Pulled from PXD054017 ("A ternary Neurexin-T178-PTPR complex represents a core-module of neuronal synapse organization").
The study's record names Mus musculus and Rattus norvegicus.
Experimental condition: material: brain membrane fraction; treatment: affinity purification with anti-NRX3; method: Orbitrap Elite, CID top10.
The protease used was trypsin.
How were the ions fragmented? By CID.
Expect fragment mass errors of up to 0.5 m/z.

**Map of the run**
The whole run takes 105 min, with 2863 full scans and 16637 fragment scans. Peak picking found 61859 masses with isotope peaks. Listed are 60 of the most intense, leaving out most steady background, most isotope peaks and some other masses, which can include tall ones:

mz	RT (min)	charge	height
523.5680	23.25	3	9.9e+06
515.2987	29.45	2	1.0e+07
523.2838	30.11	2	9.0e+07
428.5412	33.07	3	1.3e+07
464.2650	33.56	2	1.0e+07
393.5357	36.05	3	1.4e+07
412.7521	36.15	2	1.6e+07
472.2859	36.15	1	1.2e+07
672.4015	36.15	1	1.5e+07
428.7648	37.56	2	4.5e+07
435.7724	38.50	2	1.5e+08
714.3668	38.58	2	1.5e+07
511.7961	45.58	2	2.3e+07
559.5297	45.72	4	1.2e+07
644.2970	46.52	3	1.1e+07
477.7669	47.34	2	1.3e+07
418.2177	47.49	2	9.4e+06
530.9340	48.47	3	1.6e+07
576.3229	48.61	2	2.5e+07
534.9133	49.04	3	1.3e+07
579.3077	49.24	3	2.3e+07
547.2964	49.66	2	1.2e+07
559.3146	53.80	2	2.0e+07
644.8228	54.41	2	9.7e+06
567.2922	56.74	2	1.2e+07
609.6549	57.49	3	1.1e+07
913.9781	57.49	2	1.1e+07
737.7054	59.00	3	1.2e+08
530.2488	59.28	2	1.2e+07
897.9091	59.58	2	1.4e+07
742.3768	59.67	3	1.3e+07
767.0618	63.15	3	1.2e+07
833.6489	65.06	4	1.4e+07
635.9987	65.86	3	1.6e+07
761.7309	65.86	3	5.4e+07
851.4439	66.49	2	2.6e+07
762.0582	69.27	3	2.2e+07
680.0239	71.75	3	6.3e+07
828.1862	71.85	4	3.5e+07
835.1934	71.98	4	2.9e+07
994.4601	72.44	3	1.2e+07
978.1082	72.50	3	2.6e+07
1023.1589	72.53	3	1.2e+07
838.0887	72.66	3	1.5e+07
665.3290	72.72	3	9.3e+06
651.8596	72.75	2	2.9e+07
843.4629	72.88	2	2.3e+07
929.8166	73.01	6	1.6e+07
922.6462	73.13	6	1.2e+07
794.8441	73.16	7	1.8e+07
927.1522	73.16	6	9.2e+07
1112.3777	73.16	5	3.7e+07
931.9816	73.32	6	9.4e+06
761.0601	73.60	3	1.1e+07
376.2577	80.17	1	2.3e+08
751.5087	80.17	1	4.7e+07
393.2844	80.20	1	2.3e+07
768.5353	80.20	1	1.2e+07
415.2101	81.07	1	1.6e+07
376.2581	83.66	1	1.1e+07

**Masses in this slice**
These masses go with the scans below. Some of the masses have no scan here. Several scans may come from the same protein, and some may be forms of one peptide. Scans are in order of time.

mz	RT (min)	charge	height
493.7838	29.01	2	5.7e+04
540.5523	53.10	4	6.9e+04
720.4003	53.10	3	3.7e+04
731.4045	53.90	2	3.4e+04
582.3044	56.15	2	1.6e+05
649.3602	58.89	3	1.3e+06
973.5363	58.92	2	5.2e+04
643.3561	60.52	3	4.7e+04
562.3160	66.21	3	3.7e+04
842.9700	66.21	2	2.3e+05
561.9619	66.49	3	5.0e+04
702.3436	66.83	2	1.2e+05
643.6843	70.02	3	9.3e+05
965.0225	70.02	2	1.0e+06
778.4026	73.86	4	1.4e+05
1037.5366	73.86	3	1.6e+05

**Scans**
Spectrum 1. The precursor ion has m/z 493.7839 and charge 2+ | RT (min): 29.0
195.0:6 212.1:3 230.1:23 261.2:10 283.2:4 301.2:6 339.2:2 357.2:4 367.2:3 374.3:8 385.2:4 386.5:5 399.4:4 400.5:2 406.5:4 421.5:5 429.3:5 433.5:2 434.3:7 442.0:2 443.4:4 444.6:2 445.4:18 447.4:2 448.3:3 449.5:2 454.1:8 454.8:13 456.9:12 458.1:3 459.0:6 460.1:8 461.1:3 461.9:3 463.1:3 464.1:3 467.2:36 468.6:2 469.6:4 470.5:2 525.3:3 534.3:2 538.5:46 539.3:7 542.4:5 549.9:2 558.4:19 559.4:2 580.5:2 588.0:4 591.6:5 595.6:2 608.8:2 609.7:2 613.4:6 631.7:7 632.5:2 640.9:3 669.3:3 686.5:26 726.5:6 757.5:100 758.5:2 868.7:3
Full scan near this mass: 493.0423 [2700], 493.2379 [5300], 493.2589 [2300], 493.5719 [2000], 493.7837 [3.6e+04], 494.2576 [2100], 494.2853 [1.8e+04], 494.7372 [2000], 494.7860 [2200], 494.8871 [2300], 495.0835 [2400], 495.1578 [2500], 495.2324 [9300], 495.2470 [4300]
Matched peaks: 261.2 is y3, 374.3 is y4, 445.4 is y5, 558.4 is y6, 686.5 is y7, 757.5 is y8, 443.4 is y9(2+), 230.1 is b2, 301.2 is b3, 429.3 is b4, 542.4 is b5, 613.4 is b6, 726.5 is b7, 283.2 is b3-H2O, 525.3 is b5-NH3, 559.4 is y6 iso1, 758.5 is y8 iso1
Likeliest peptide: TQAQIAIGGK (99%)
Source protein: Neurexin-3 (Nrxn3, Q6P9K9)

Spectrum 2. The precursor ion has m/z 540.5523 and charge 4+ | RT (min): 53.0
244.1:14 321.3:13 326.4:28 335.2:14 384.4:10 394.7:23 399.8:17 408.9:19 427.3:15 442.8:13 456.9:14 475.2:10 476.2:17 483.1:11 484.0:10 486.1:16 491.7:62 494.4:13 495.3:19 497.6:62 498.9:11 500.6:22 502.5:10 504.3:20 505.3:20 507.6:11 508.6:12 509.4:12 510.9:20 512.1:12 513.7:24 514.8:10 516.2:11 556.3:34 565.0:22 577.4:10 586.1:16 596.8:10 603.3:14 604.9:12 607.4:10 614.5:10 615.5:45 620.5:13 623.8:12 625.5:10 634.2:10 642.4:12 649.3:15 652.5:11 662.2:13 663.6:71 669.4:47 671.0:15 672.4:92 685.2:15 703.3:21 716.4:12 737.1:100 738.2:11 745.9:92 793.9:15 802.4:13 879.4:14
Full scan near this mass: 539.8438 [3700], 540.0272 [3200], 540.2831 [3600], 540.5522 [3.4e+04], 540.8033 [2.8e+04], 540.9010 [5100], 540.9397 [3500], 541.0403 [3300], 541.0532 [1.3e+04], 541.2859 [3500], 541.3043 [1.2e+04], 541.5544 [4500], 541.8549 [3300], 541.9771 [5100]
Matched peaks: 504.3 is y5, 565.0 is y11(2+), 615.5 is y12(2+), 672.4 is y13(2+), 745.9 is y14(2+), 497.6 is y14(3+), 802.4 is y15(2+), 556.3 is b5, 669.4 is b6, 335.2 is b6(2+), 408.9 is b7(2+)
Likeliest peptide: GRQLTIFNTQAQIAIGGKDK (90%)
Source protein: Neurexin-3 (Nrxn3, Q6P9K9)

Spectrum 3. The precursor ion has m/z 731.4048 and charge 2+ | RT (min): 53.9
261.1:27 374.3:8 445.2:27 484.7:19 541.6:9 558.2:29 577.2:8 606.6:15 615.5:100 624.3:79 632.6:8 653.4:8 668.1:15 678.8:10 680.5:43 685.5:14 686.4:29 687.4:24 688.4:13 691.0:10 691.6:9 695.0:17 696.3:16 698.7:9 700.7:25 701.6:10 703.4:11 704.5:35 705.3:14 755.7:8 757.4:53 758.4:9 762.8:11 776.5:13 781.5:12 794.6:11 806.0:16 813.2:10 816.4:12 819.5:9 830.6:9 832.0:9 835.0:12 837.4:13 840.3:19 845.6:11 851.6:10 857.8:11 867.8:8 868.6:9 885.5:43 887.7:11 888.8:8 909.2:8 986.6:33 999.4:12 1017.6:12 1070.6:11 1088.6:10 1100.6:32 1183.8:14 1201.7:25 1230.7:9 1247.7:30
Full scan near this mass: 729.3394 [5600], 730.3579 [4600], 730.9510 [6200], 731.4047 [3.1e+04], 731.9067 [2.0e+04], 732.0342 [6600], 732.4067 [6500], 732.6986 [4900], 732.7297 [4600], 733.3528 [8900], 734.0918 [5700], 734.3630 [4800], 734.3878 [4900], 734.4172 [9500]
Against scan 1, this peptide measures about 475.24 Da heavier. Recurring here: scan 1's y3, y4, y5, y6, y7 and y8. Moved by the same mass: that scan's b2 to 705.3 (b6 here), b3 to 776.5 (b7 here), b5 to 1017.6 (b9 here), b6 to 1088.6 (b10 here), b7 to 1201.7 (b11 here).
Matched peaks: 261.1 is y3, 374.3 is y4, 445.2 is y5, 558.2 is y6, 686.4 is y7, 757.4 is y8, 885.5 is y9, 986.6 is y10, 1100.6 is y11, 1247.7 is y12, 624.3 is y12(2+), 577.2 is b5, 705.3 is b6, 776.5 is b7, 1017.6 is b9, 1088.6 is b10, 1201.7 is b11, 615.5 is y12-H2O(2+), 1070.6 is b10-H2O, 1230.7 is a12 or y12-NH3, 758.4 is y8 iso1
Likeliest peptide: TIFNTQAQIAIGGK (99%)
Source protein: Neurexin-3 (Nrxn3, Q6P9K9)

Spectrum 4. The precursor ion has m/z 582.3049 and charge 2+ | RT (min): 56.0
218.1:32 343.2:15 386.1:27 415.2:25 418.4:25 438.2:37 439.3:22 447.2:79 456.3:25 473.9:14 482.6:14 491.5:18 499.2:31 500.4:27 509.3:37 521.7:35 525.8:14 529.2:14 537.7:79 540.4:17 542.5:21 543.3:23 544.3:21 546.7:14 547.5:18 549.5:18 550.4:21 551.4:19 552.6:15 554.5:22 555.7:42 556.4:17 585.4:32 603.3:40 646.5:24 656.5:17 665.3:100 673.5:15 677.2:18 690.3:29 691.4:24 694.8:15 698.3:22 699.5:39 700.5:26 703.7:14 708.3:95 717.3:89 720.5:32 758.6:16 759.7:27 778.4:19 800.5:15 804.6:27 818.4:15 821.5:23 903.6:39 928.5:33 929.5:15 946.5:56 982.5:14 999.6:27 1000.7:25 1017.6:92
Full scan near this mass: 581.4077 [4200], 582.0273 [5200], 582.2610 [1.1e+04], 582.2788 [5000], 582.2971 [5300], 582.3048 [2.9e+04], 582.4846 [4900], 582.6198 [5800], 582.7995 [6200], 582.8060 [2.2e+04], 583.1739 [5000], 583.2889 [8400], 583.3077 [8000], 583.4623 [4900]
Matched peaks: 218.1 is y2, 447.2 is y4, 708.3 is y6, 821.5 is y7, 343.2 is b3, 456.3 is b4, 603.3 is b5, 717.3 is b6, 818.4 is b7, 946.5 is b8, 1017.6 is b9, 690.3 is y6-H2O, 438.2 is b4-H2O, 585.4 is b5-H2O, 800.5 is b7-H2O, 928.5 is b8-H2O, 999.6 is b9-H2O, 929.5 is b8-H2O iso1
Likeliest peptide: QLTIFNTQAQ (99%)
Source protein: Neurexin-3 (Nrxn3, Q6P9K9)

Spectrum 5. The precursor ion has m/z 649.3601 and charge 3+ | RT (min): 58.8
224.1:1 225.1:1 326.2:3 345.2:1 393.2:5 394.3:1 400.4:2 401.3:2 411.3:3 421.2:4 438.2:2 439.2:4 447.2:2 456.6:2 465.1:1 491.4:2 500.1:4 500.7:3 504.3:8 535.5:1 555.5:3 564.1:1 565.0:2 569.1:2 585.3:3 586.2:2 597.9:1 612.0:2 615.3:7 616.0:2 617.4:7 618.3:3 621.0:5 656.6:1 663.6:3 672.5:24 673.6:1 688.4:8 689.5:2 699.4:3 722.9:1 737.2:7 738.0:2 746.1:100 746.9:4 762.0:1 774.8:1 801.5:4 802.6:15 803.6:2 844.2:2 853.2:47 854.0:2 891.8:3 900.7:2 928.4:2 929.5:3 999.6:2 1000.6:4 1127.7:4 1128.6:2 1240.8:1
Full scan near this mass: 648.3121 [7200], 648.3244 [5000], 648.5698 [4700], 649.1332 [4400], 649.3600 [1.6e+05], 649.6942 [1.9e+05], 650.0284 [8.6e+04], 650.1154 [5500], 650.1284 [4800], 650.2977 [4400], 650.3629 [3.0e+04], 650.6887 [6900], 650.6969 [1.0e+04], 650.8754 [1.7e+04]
Compared with scan 2, this peptide measures about 213.12 Da lighter. Recurring here: that scan's y5, y12(2+), y13(2+), y14(2+) and y15(2+).
Matched peaks: 504.3 is y5, 617.4 is y6, 688.4 is y7, 801.5 is y8, 929.5 is y9, 1000.6 is y10, 615.3 is y12(2+), 672.5 is y13(2+), 746.1 is y14(2+), 802.6 is y15(2+), 853.2 is y16(2+), 326.2 is b3-NH3, 438.2 is b4-H2O, 439.2 is b4-NH3, 585.3 is b5-H2O, 699.4 is b6-H2O, 928.4 is b8-H2O, 1127.7 is b10-H2O, 621.0 is b11-H2O(2+), 618.3 is y6 iso1, 689.5 is y7 iso1
Likeliest peptide: QLTIFNTQAQIAIGGKDK (99%)
Source protein: Neurexin-3 (Nrxn3, Q6P9K9)

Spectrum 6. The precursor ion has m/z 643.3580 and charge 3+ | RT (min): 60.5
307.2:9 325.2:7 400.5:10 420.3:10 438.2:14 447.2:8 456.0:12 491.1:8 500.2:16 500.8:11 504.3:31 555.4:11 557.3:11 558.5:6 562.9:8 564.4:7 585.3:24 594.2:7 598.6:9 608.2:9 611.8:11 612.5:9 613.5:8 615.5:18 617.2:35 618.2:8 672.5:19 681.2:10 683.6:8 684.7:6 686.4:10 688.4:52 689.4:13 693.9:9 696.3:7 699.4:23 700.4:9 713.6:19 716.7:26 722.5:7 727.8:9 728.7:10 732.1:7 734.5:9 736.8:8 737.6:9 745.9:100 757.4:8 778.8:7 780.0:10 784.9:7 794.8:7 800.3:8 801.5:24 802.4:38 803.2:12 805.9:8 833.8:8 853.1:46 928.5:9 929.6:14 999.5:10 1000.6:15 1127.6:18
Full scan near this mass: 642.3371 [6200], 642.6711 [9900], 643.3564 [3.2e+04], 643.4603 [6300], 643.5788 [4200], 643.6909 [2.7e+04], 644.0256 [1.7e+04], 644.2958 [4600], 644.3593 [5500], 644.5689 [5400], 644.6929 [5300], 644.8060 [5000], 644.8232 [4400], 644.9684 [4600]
Against scan 5, the neutral mass is about 18.01 Da lighter. The peaks in common include scan 5's y7, y8, y9, y10, y12(2+), y13(2+), y14(2+) and y15(2+).
Matched peaks: 447.2 is y4, 504.3 is y5, 617.2 is y6, 688.4 is y7, 801.5 is y8, 929.6 is y9, 1000.6 is y10, 615.5 is y12(2+), 672.5 is y13(2+), 745.9 is y14(2+), 802.4 is y15(2+), 325.2 is b3, 438.2 is b4, 585.3 is b5, 699.4 is b6, 800.3 is b7, 928.5 is b8, 999.5 is b9, 1127.6 is b10, 564.4 is b10(2+), 307.2 is b3-H2O, 420.3 is b4-H2O, 555.4 is b10-H2O(2+), 618.2 is y6 iso1, 689.4 is y7 iso1, 700.4 is b6 iso1
Likeliest peptide: QLT[Dehydrated]IFNTQAQIAIGGKDK (55%) / other (45%)
Source protein: Neurexin-3 (Nrxn3, Q6P9K9), if the peptide is right

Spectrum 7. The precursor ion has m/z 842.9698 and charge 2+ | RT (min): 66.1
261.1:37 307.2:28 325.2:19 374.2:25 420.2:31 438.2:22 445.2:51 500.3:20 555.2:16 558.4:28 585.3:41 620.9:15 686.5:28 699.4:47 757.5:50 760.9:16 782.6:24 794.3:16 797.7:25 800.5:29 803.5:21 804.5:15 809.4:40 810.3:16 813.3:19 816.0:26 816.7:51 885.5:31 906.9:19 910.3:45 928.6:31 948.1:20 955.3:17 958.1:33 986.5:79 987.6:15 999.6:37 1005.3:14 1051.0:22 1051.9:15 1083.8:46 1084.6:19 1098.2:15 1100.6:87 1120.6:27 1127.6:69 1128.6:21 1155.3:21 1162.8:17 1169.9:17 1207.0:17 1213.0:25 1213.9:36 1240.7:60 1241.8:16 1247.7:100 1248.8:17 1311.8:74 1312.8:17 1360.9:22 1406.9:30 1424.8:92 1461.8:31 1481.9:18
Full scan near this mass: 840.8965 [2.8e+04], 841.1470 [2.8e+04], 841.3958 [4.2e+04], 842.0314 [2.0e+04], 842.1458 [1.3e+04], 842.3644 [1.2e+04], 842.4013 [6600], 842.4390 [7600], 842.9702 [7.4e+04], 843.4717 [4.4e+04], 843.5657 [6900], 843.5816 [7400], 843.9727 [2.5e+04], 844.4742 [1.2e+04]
Against scan 3, this peptide measures about 223.13 Da heavier. Recurring here: that scan's y5, y6, y7, y8, y9, y10, y11 and y12. Shifted by that mass: scan 3's b5 to 800.5 (b7 here), b6 to 928.6 (b8 here), b7 to 999.6 (b9 here), b9 to 1240.7 (b11 here), b10 to 1311.8 (b12 here).
Matched peaks: 261.1 is y3, 374.2 is y4, 445.2 is y5, 558.4 is y6, 686.5 is y7, 757.5 is y8, 885.5 is y9, 986.5 is y10, 1100.6 is y11, 1247.7 is y12, 1360.9 is y13, 325.2 is b3, 438.2 is b4, 585.3 is b5, 699.4 is b6, 800.5 is b7, 928.6 is b8, 999.6 is b9, 1127.6 is b10, 1240.7 is b11, 1311.8 is b12, 1424.8 is b13, 1481.9 is b14, 307.2 is b3-H2O, 782.6 is b7-H2O, 1406.9 is b13-H2O, 987.6 is y10 iso1, 1128.6 is b10 iso1, 1241.8 is b11 iso1, 1248.8 is y12 iso1, 1312.8 is b12 iso1
Likeliest peptide: QLT[Dehydrated]IFNTQAQIAIGGK (75%) / LQT[Dehydrated]IFNTQAQIAIGGK (5%) / other (20%)
Source protein: Neurexin-3 (Nrxn3, Q6P9K9), if the peptide is right

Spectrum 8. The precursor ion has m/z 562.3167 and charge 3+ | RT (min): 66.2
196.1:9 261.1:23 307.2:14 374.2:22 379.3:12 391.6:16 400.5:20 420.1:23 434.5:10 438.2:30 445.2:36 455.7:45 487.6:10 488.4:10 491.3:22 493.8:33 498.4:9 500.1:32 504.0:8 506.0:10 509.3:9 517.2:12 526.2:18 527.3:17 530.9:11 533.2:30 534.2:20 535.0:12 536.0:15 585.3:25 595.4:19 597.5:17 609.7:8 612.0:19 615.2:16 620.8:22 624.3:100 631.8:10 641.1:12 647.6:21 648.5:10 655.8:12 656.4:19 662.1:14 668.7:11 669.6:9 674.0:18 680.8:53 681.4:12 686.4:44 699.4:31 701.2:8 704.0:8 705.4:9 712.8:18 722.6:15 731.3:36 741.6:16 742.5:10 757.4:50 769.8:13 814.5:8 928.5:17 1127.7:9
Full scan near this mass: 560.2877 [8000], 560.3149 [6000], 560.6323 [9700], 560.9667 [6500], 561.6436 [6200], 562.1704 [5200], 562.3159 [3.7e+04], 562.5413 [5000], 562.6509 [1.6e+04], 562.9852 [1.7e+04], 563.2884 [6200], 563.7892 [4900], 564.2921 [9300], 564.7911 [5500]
Against scan 3, the neutral mass is about 223.13 Da heavier. Shared peaks include scan 3's y3, y4, y5, y7, y8 and y12(2+). Moved by the same mass: scan 3's b6 to 928.5 (b8 here).
Matched peaks: 261.1 is y3, 374.2 is y4, 445.2 is y5, 686.4 is y7, 757.4 is y8, 379.3 is y8(2+), 493.8 is y10(2+), 624.3 is y12(2+), 680.8 is y13(2+), 722.6 is y14(2+), 438.2 is b4, 585.3 is b5, 699.4 is b6, 928.5 is b8, 500.1 is b9(2+), 1127.7 is b10, 620.8 is b11(2+), 656.4 is b12(2+), 712.8 is b13(2+), 741.6 is b14(2+), 307.2 is b3-H2O, 455.7 is b8-H2O(2+), 491.3 is b9-H2O(2+), 612.0 is b11-H2O(2+), 704.0 is b13-H2O(2+), 769.8 is b15(2+) or y15-H2O(2+)
Likeliest peptide: QLT[Dehydrated]IFNTQAQIAIGGK (85%) / other (15%)
Source protein: Neurexin-3 (Nrxn3, Q6P9K9)

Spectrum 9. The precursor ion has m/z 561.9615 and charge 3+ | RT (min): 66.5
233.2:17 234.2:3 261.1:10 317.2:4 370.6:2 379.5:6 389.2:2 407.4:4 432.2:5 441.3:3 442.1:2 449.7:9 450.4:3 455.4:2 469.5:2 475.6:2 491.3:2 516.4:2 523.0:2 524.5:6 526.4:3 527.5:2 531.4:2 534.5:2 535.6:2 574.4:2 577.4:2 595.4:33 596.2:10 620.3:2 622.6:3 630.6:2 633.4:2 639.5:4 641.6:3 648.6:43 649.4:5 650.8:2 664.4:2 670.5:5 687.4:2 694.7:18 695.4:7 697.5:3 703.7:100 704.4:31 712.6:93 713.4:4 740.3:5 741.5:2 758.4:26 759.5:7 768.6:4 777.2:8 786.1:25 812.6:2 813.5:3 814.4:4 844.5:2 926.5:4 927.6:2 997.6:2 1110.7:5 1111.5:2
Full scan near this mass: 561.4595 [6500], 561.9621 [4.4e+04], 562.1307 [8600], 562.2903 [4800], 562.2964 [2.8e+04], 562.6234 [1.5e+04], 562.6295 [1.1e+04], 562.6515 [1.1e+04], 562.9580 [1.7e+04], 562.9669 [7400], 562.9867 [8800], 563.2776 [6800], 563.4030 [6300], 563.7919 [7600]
Matched peaks: 317.2 is y3, 432.2 is y4, 595.4 is y5, 758.4 is y6, 997.6 is y9, 1110.7 is y10, 648.6 is y12(2+), 712.6 is y13(2+), 786.1 is y14(2+), 261.1 is b2, 389.2 is b3, 574.4 is b5, 687.4 is b6, 813.5 is b8, 407.4 is b8(2+), 926.5 is b9, 577.4 is y5-H2O, 740.3 is y6-H2O, 233.2 is a2, 703.7 is y13-H2O(2+) or b13-H2O(2+), 777.2 is y14-H2O(2+) or y14-NH3(2+), 596.2 is y5 iso1, 741.5 is y6-H2O iso1, 759.5 is y6 iso1, 927.6 is b9 iso1, 1111.5 is y10 iso1
Likeliest peptide: LFQGQLS[Dehydrated]GLYYDGLK (85%) / other (15%)
Source protein: Neurexin-3 (Nrxn3, Q6P9K9)

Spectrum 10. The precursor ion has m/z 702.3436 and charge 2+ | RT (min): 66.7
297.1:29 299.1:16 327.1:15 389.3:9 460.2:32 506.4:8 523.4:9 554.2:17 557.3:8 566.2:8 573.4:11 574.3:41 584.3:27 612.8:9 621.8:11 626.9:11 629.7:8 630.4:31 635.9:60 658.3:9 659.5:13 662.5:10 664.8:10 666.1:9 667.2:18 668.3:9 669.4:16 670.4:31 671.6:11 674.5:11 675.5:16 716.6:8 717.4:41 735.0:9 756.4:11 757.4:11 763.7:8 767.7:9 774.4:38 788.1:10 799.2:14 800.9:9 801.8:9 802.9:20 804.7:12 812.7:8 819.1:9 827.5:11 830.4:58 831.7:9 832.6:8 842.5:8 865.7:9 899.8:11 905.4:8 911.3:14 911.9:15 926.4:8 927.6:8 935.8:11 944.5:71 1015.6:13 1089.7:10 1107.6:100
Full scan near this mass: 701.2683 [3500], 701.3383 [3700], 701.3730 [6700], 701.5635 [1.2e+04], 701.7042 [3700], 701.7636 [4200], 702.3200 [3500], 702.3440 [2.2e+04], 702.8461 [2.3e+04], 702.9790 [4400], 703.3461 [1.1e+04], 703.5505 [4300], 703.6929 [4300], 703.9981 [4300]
Relative to scan 9, this peptide measures about 280.19 Da lighter. Shared peaks include that scan's b3 and b5. Moved by the same mass: scan 9's y9 to 717.4 (y6 here), y10 to 830.4 (y7 here).
Matched peaks: 297.1 is y2, 460.2 is y3, 573.4 is y4, 630.4 is y5, 717.4 is y6, 830.4 is y7, 1015.6 is y9, 389.3 is b3, 574.3 is b5, 774.4 is b7, 944.5 is b9, 1107.6 is b10, 557.3 is b5-NH3, 669.4 is b6-H2O, 670.4 is b6-NH3, 756.4 is b7-H2O, 757.4 is b7-NH3, 926.4 is b9-H2O, 671.6 is b6-NH3 iso1
Likeliest peptide: LFQGQLSGLYYD (99%)
Source protein: Neurexin-3 (Nrxn3, Q6P9K9)

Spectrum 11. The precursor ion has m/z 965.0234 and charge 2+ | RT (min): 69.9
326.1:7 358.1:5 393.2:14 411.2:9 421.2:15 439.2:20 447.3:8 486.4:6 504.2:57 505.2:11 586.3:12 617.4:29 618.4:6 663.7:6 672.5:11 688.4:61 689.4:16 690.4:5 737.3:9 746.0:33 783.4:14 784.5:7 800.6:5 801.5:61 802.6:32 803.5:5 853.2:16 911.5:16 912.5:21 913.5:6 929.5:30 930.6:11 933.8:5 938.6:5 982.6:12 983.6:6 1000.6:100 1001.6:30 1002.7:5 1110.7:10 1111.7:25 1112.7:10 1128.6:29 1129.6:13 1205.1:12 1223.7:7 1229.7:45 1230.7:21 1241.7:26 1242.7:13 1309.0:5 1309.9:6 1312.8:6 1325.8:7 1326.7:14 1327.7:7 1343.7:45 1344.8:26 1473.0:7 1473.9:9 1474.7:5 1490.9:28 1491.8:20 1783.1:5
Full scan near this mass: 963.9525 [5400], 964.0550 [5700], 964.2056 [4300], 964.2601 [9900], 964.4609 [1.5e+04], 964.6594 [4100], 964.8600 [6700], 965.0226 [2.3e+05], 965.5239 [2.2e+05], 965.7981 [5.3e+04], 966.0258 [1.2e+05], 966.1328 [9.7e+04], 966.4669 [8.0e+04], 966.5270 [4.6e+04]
Against scan 5, the neutral mass is about 17.03 Da lighter. Recurring here: that scan's y5, y6, y7, y10, y13(2+), y14(2+) and y16(2+).
Matched peaks: 447.3 is y4, 504.2 is y5, 617.4 is y6, 688.4 is y7, 1000.6 is y10, 1128.6 is y11, 1229.7 is y12, 1343.7 is y13, 672.5 is y13(2+), 1490.9 is y14, 746.0 is y14(2+), 853.2 is y16(2+), 326.1 is b3, 439.2 is b4, 586.3 is b5, 1241.7 is b11, 1312.8 is b12, 1783.1 is b17, 486.4 is y5-H2O, 1110.7 is y11-H2O, 1325.8 is y13-H2O, 1326.7 is y13-NH3, 421.2 is b4-H2O, 912.5 is b8-NH3, 1223.7 is b11-H2O, 411.2 is a4, 783.4 is b7-H2O or y8-H2O, 801.5 is y8 or b7, 911.5 is b8-H2O or y9-H2O, 929.5 is y9 or b8, 982.6 is y10-H2O or b9-H2O, 505.2 is y5 iso1, 618.4 is y6 iso1, 689.4 is y7 iso1, 913.5 is b8-NH3 iso1, 1001.6 is y10 iso1, 1129.6 is y11 iso1, 1230.7 is y12 iso1, 1242.7 is b11 iso1, 1327.7 is y13-NH3 iso1, 1344.8 is y13 iso1, 1491.8 is y14 iso1
Likeliest peptide: [Gln->pyro-Glu]-QLTIFNTQAQIAIGGKDK (99%)
Source protein: Neurexin-3 (Nrxn3, Q6P9K9)

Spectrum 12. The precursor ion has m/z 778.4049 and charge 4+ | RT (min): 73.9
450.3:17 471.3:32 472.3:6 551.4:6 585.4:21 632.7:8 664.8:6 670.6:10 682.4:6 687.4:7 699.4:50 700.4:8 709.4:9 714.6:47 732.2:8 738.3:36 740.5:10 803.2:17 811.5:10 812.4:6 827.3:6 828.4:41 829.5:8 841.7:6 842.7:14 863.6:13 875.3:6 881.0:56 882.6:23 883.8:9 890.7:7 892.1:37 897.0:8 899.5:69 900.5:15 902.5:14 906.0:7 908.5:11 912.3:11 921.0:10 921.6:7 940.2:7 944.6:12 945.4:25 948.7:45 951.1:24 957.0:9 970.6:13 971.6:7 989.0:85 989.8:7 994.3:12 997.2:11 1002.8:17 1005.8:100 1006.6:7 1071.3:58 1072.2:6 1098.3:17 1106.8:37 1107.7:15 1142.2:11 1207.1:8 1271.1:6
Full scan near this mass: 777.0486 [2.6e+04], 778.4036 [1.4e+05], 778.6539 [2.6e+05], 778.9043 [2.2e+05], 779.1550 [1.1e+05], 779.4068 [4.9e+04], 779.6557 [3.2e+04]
Matched peaks: 471.3 is y4, 585.4 is y5, 699.4 is y6, 828.4 is y7, 899.5 is y8, 450.3 is y8(2+), 970.6 is y9, 664.8 is y12(2+), 714.6 is y13(2+), 863.6 is y16(2+), 921.0 is y17(2+), 1002.8 is y18(2+), 908.5 is y25(3+), 951.1 is y26(3+), 687.4 is b6, 944.6 is b9, 842.7 is b15(2+), 892.1 is b16(2+), 948.7 is b17(2+), 1005.8 is b18(2+), 1071.3 is b19(2+), 1106.8 is b20(2+), 1142.2 is b21(2+), 1207.1 is b22(2+), 682.4 is y6-NH3, 811.5 is y7-NH3, 472.3 is y4 iso1, 700.4 is y6 iso1, 812.4 is y7-NH3 iso1, 829.5 is y7 iso1, 900.5 is y8 iso1, 971.6 is y9 iso1
Likeliest peptide: LFQGQLSGLYYDGLKVLNMAAENNPNIK (99%)
Source protein: Neurexin-3 (Nrxn3, Q6P9K9)

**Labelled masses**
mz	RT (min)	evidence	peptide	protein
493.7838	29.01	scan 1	TQAQIAIGGK	Nrxn3
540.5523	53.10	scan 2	GRQLTIFNTQAQIAIGGKDK	Nrxn3
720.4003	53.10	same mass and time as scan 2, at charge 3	GRQLTIFNTQAQIAIGGKDK	Nrxn3
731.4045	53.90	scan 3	TIFNTQAQIAIGGK	Nrxn3
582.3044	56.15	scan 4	QLTIFNTQAQ	Nrxn3
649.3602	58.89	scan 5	QLTIFNTQAQIAIGGKDK	Nrxn3
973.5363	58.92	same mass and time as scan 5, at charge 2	QLTIFNTQAQIAIGGKDK	Nrxn3
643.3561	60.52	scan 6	QLT[Dehydrated]IFNTQAQIAIGGKDK (uncertain)	Nrxn3, if the peptide is right
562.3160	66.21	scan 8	QLT[Dehydrated]IFNTQAQIAIGGK	Nrxn3
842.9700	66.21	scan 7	QLT[Dehydrated]IFNTQAQIAIGGK (uncertain)	Nrxn3, if the peptide is right
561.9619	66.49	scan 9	LFQGQLS[Dehydrated]GLYYDGLK	Nrxn3
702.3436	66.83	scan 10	LFQGQLSGLYYD	Nrxn3
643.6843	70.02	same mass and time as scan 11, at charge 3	[Gln->pyro-Glu]-QLTIFNTQAQIAIGGKDK	Nrxn3
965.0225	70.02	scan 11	[Gln->pyro-Glu]-QLTIFNTQAQIAIGGKDK	Nrxn3
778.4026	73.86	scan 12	LFQGQLSGLYYDGLKVLNMAAENNPNIK	Nrxn3
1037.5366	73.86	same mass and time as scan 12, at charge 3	LFQGQLSGLYYDGLKVLNMAAENNPNIK	Nrxn3

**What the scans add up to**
- Scans 1, 2, 3, 4, 5, 8, 9, 10, 11 and 12: 9 peptides of Neurexin-3 (Nrxn3, Q6P9K9). These scans cover residues 1236-1255 and 1258-1285 of its 1571 residues. Scans 6 and 7 may belong here too.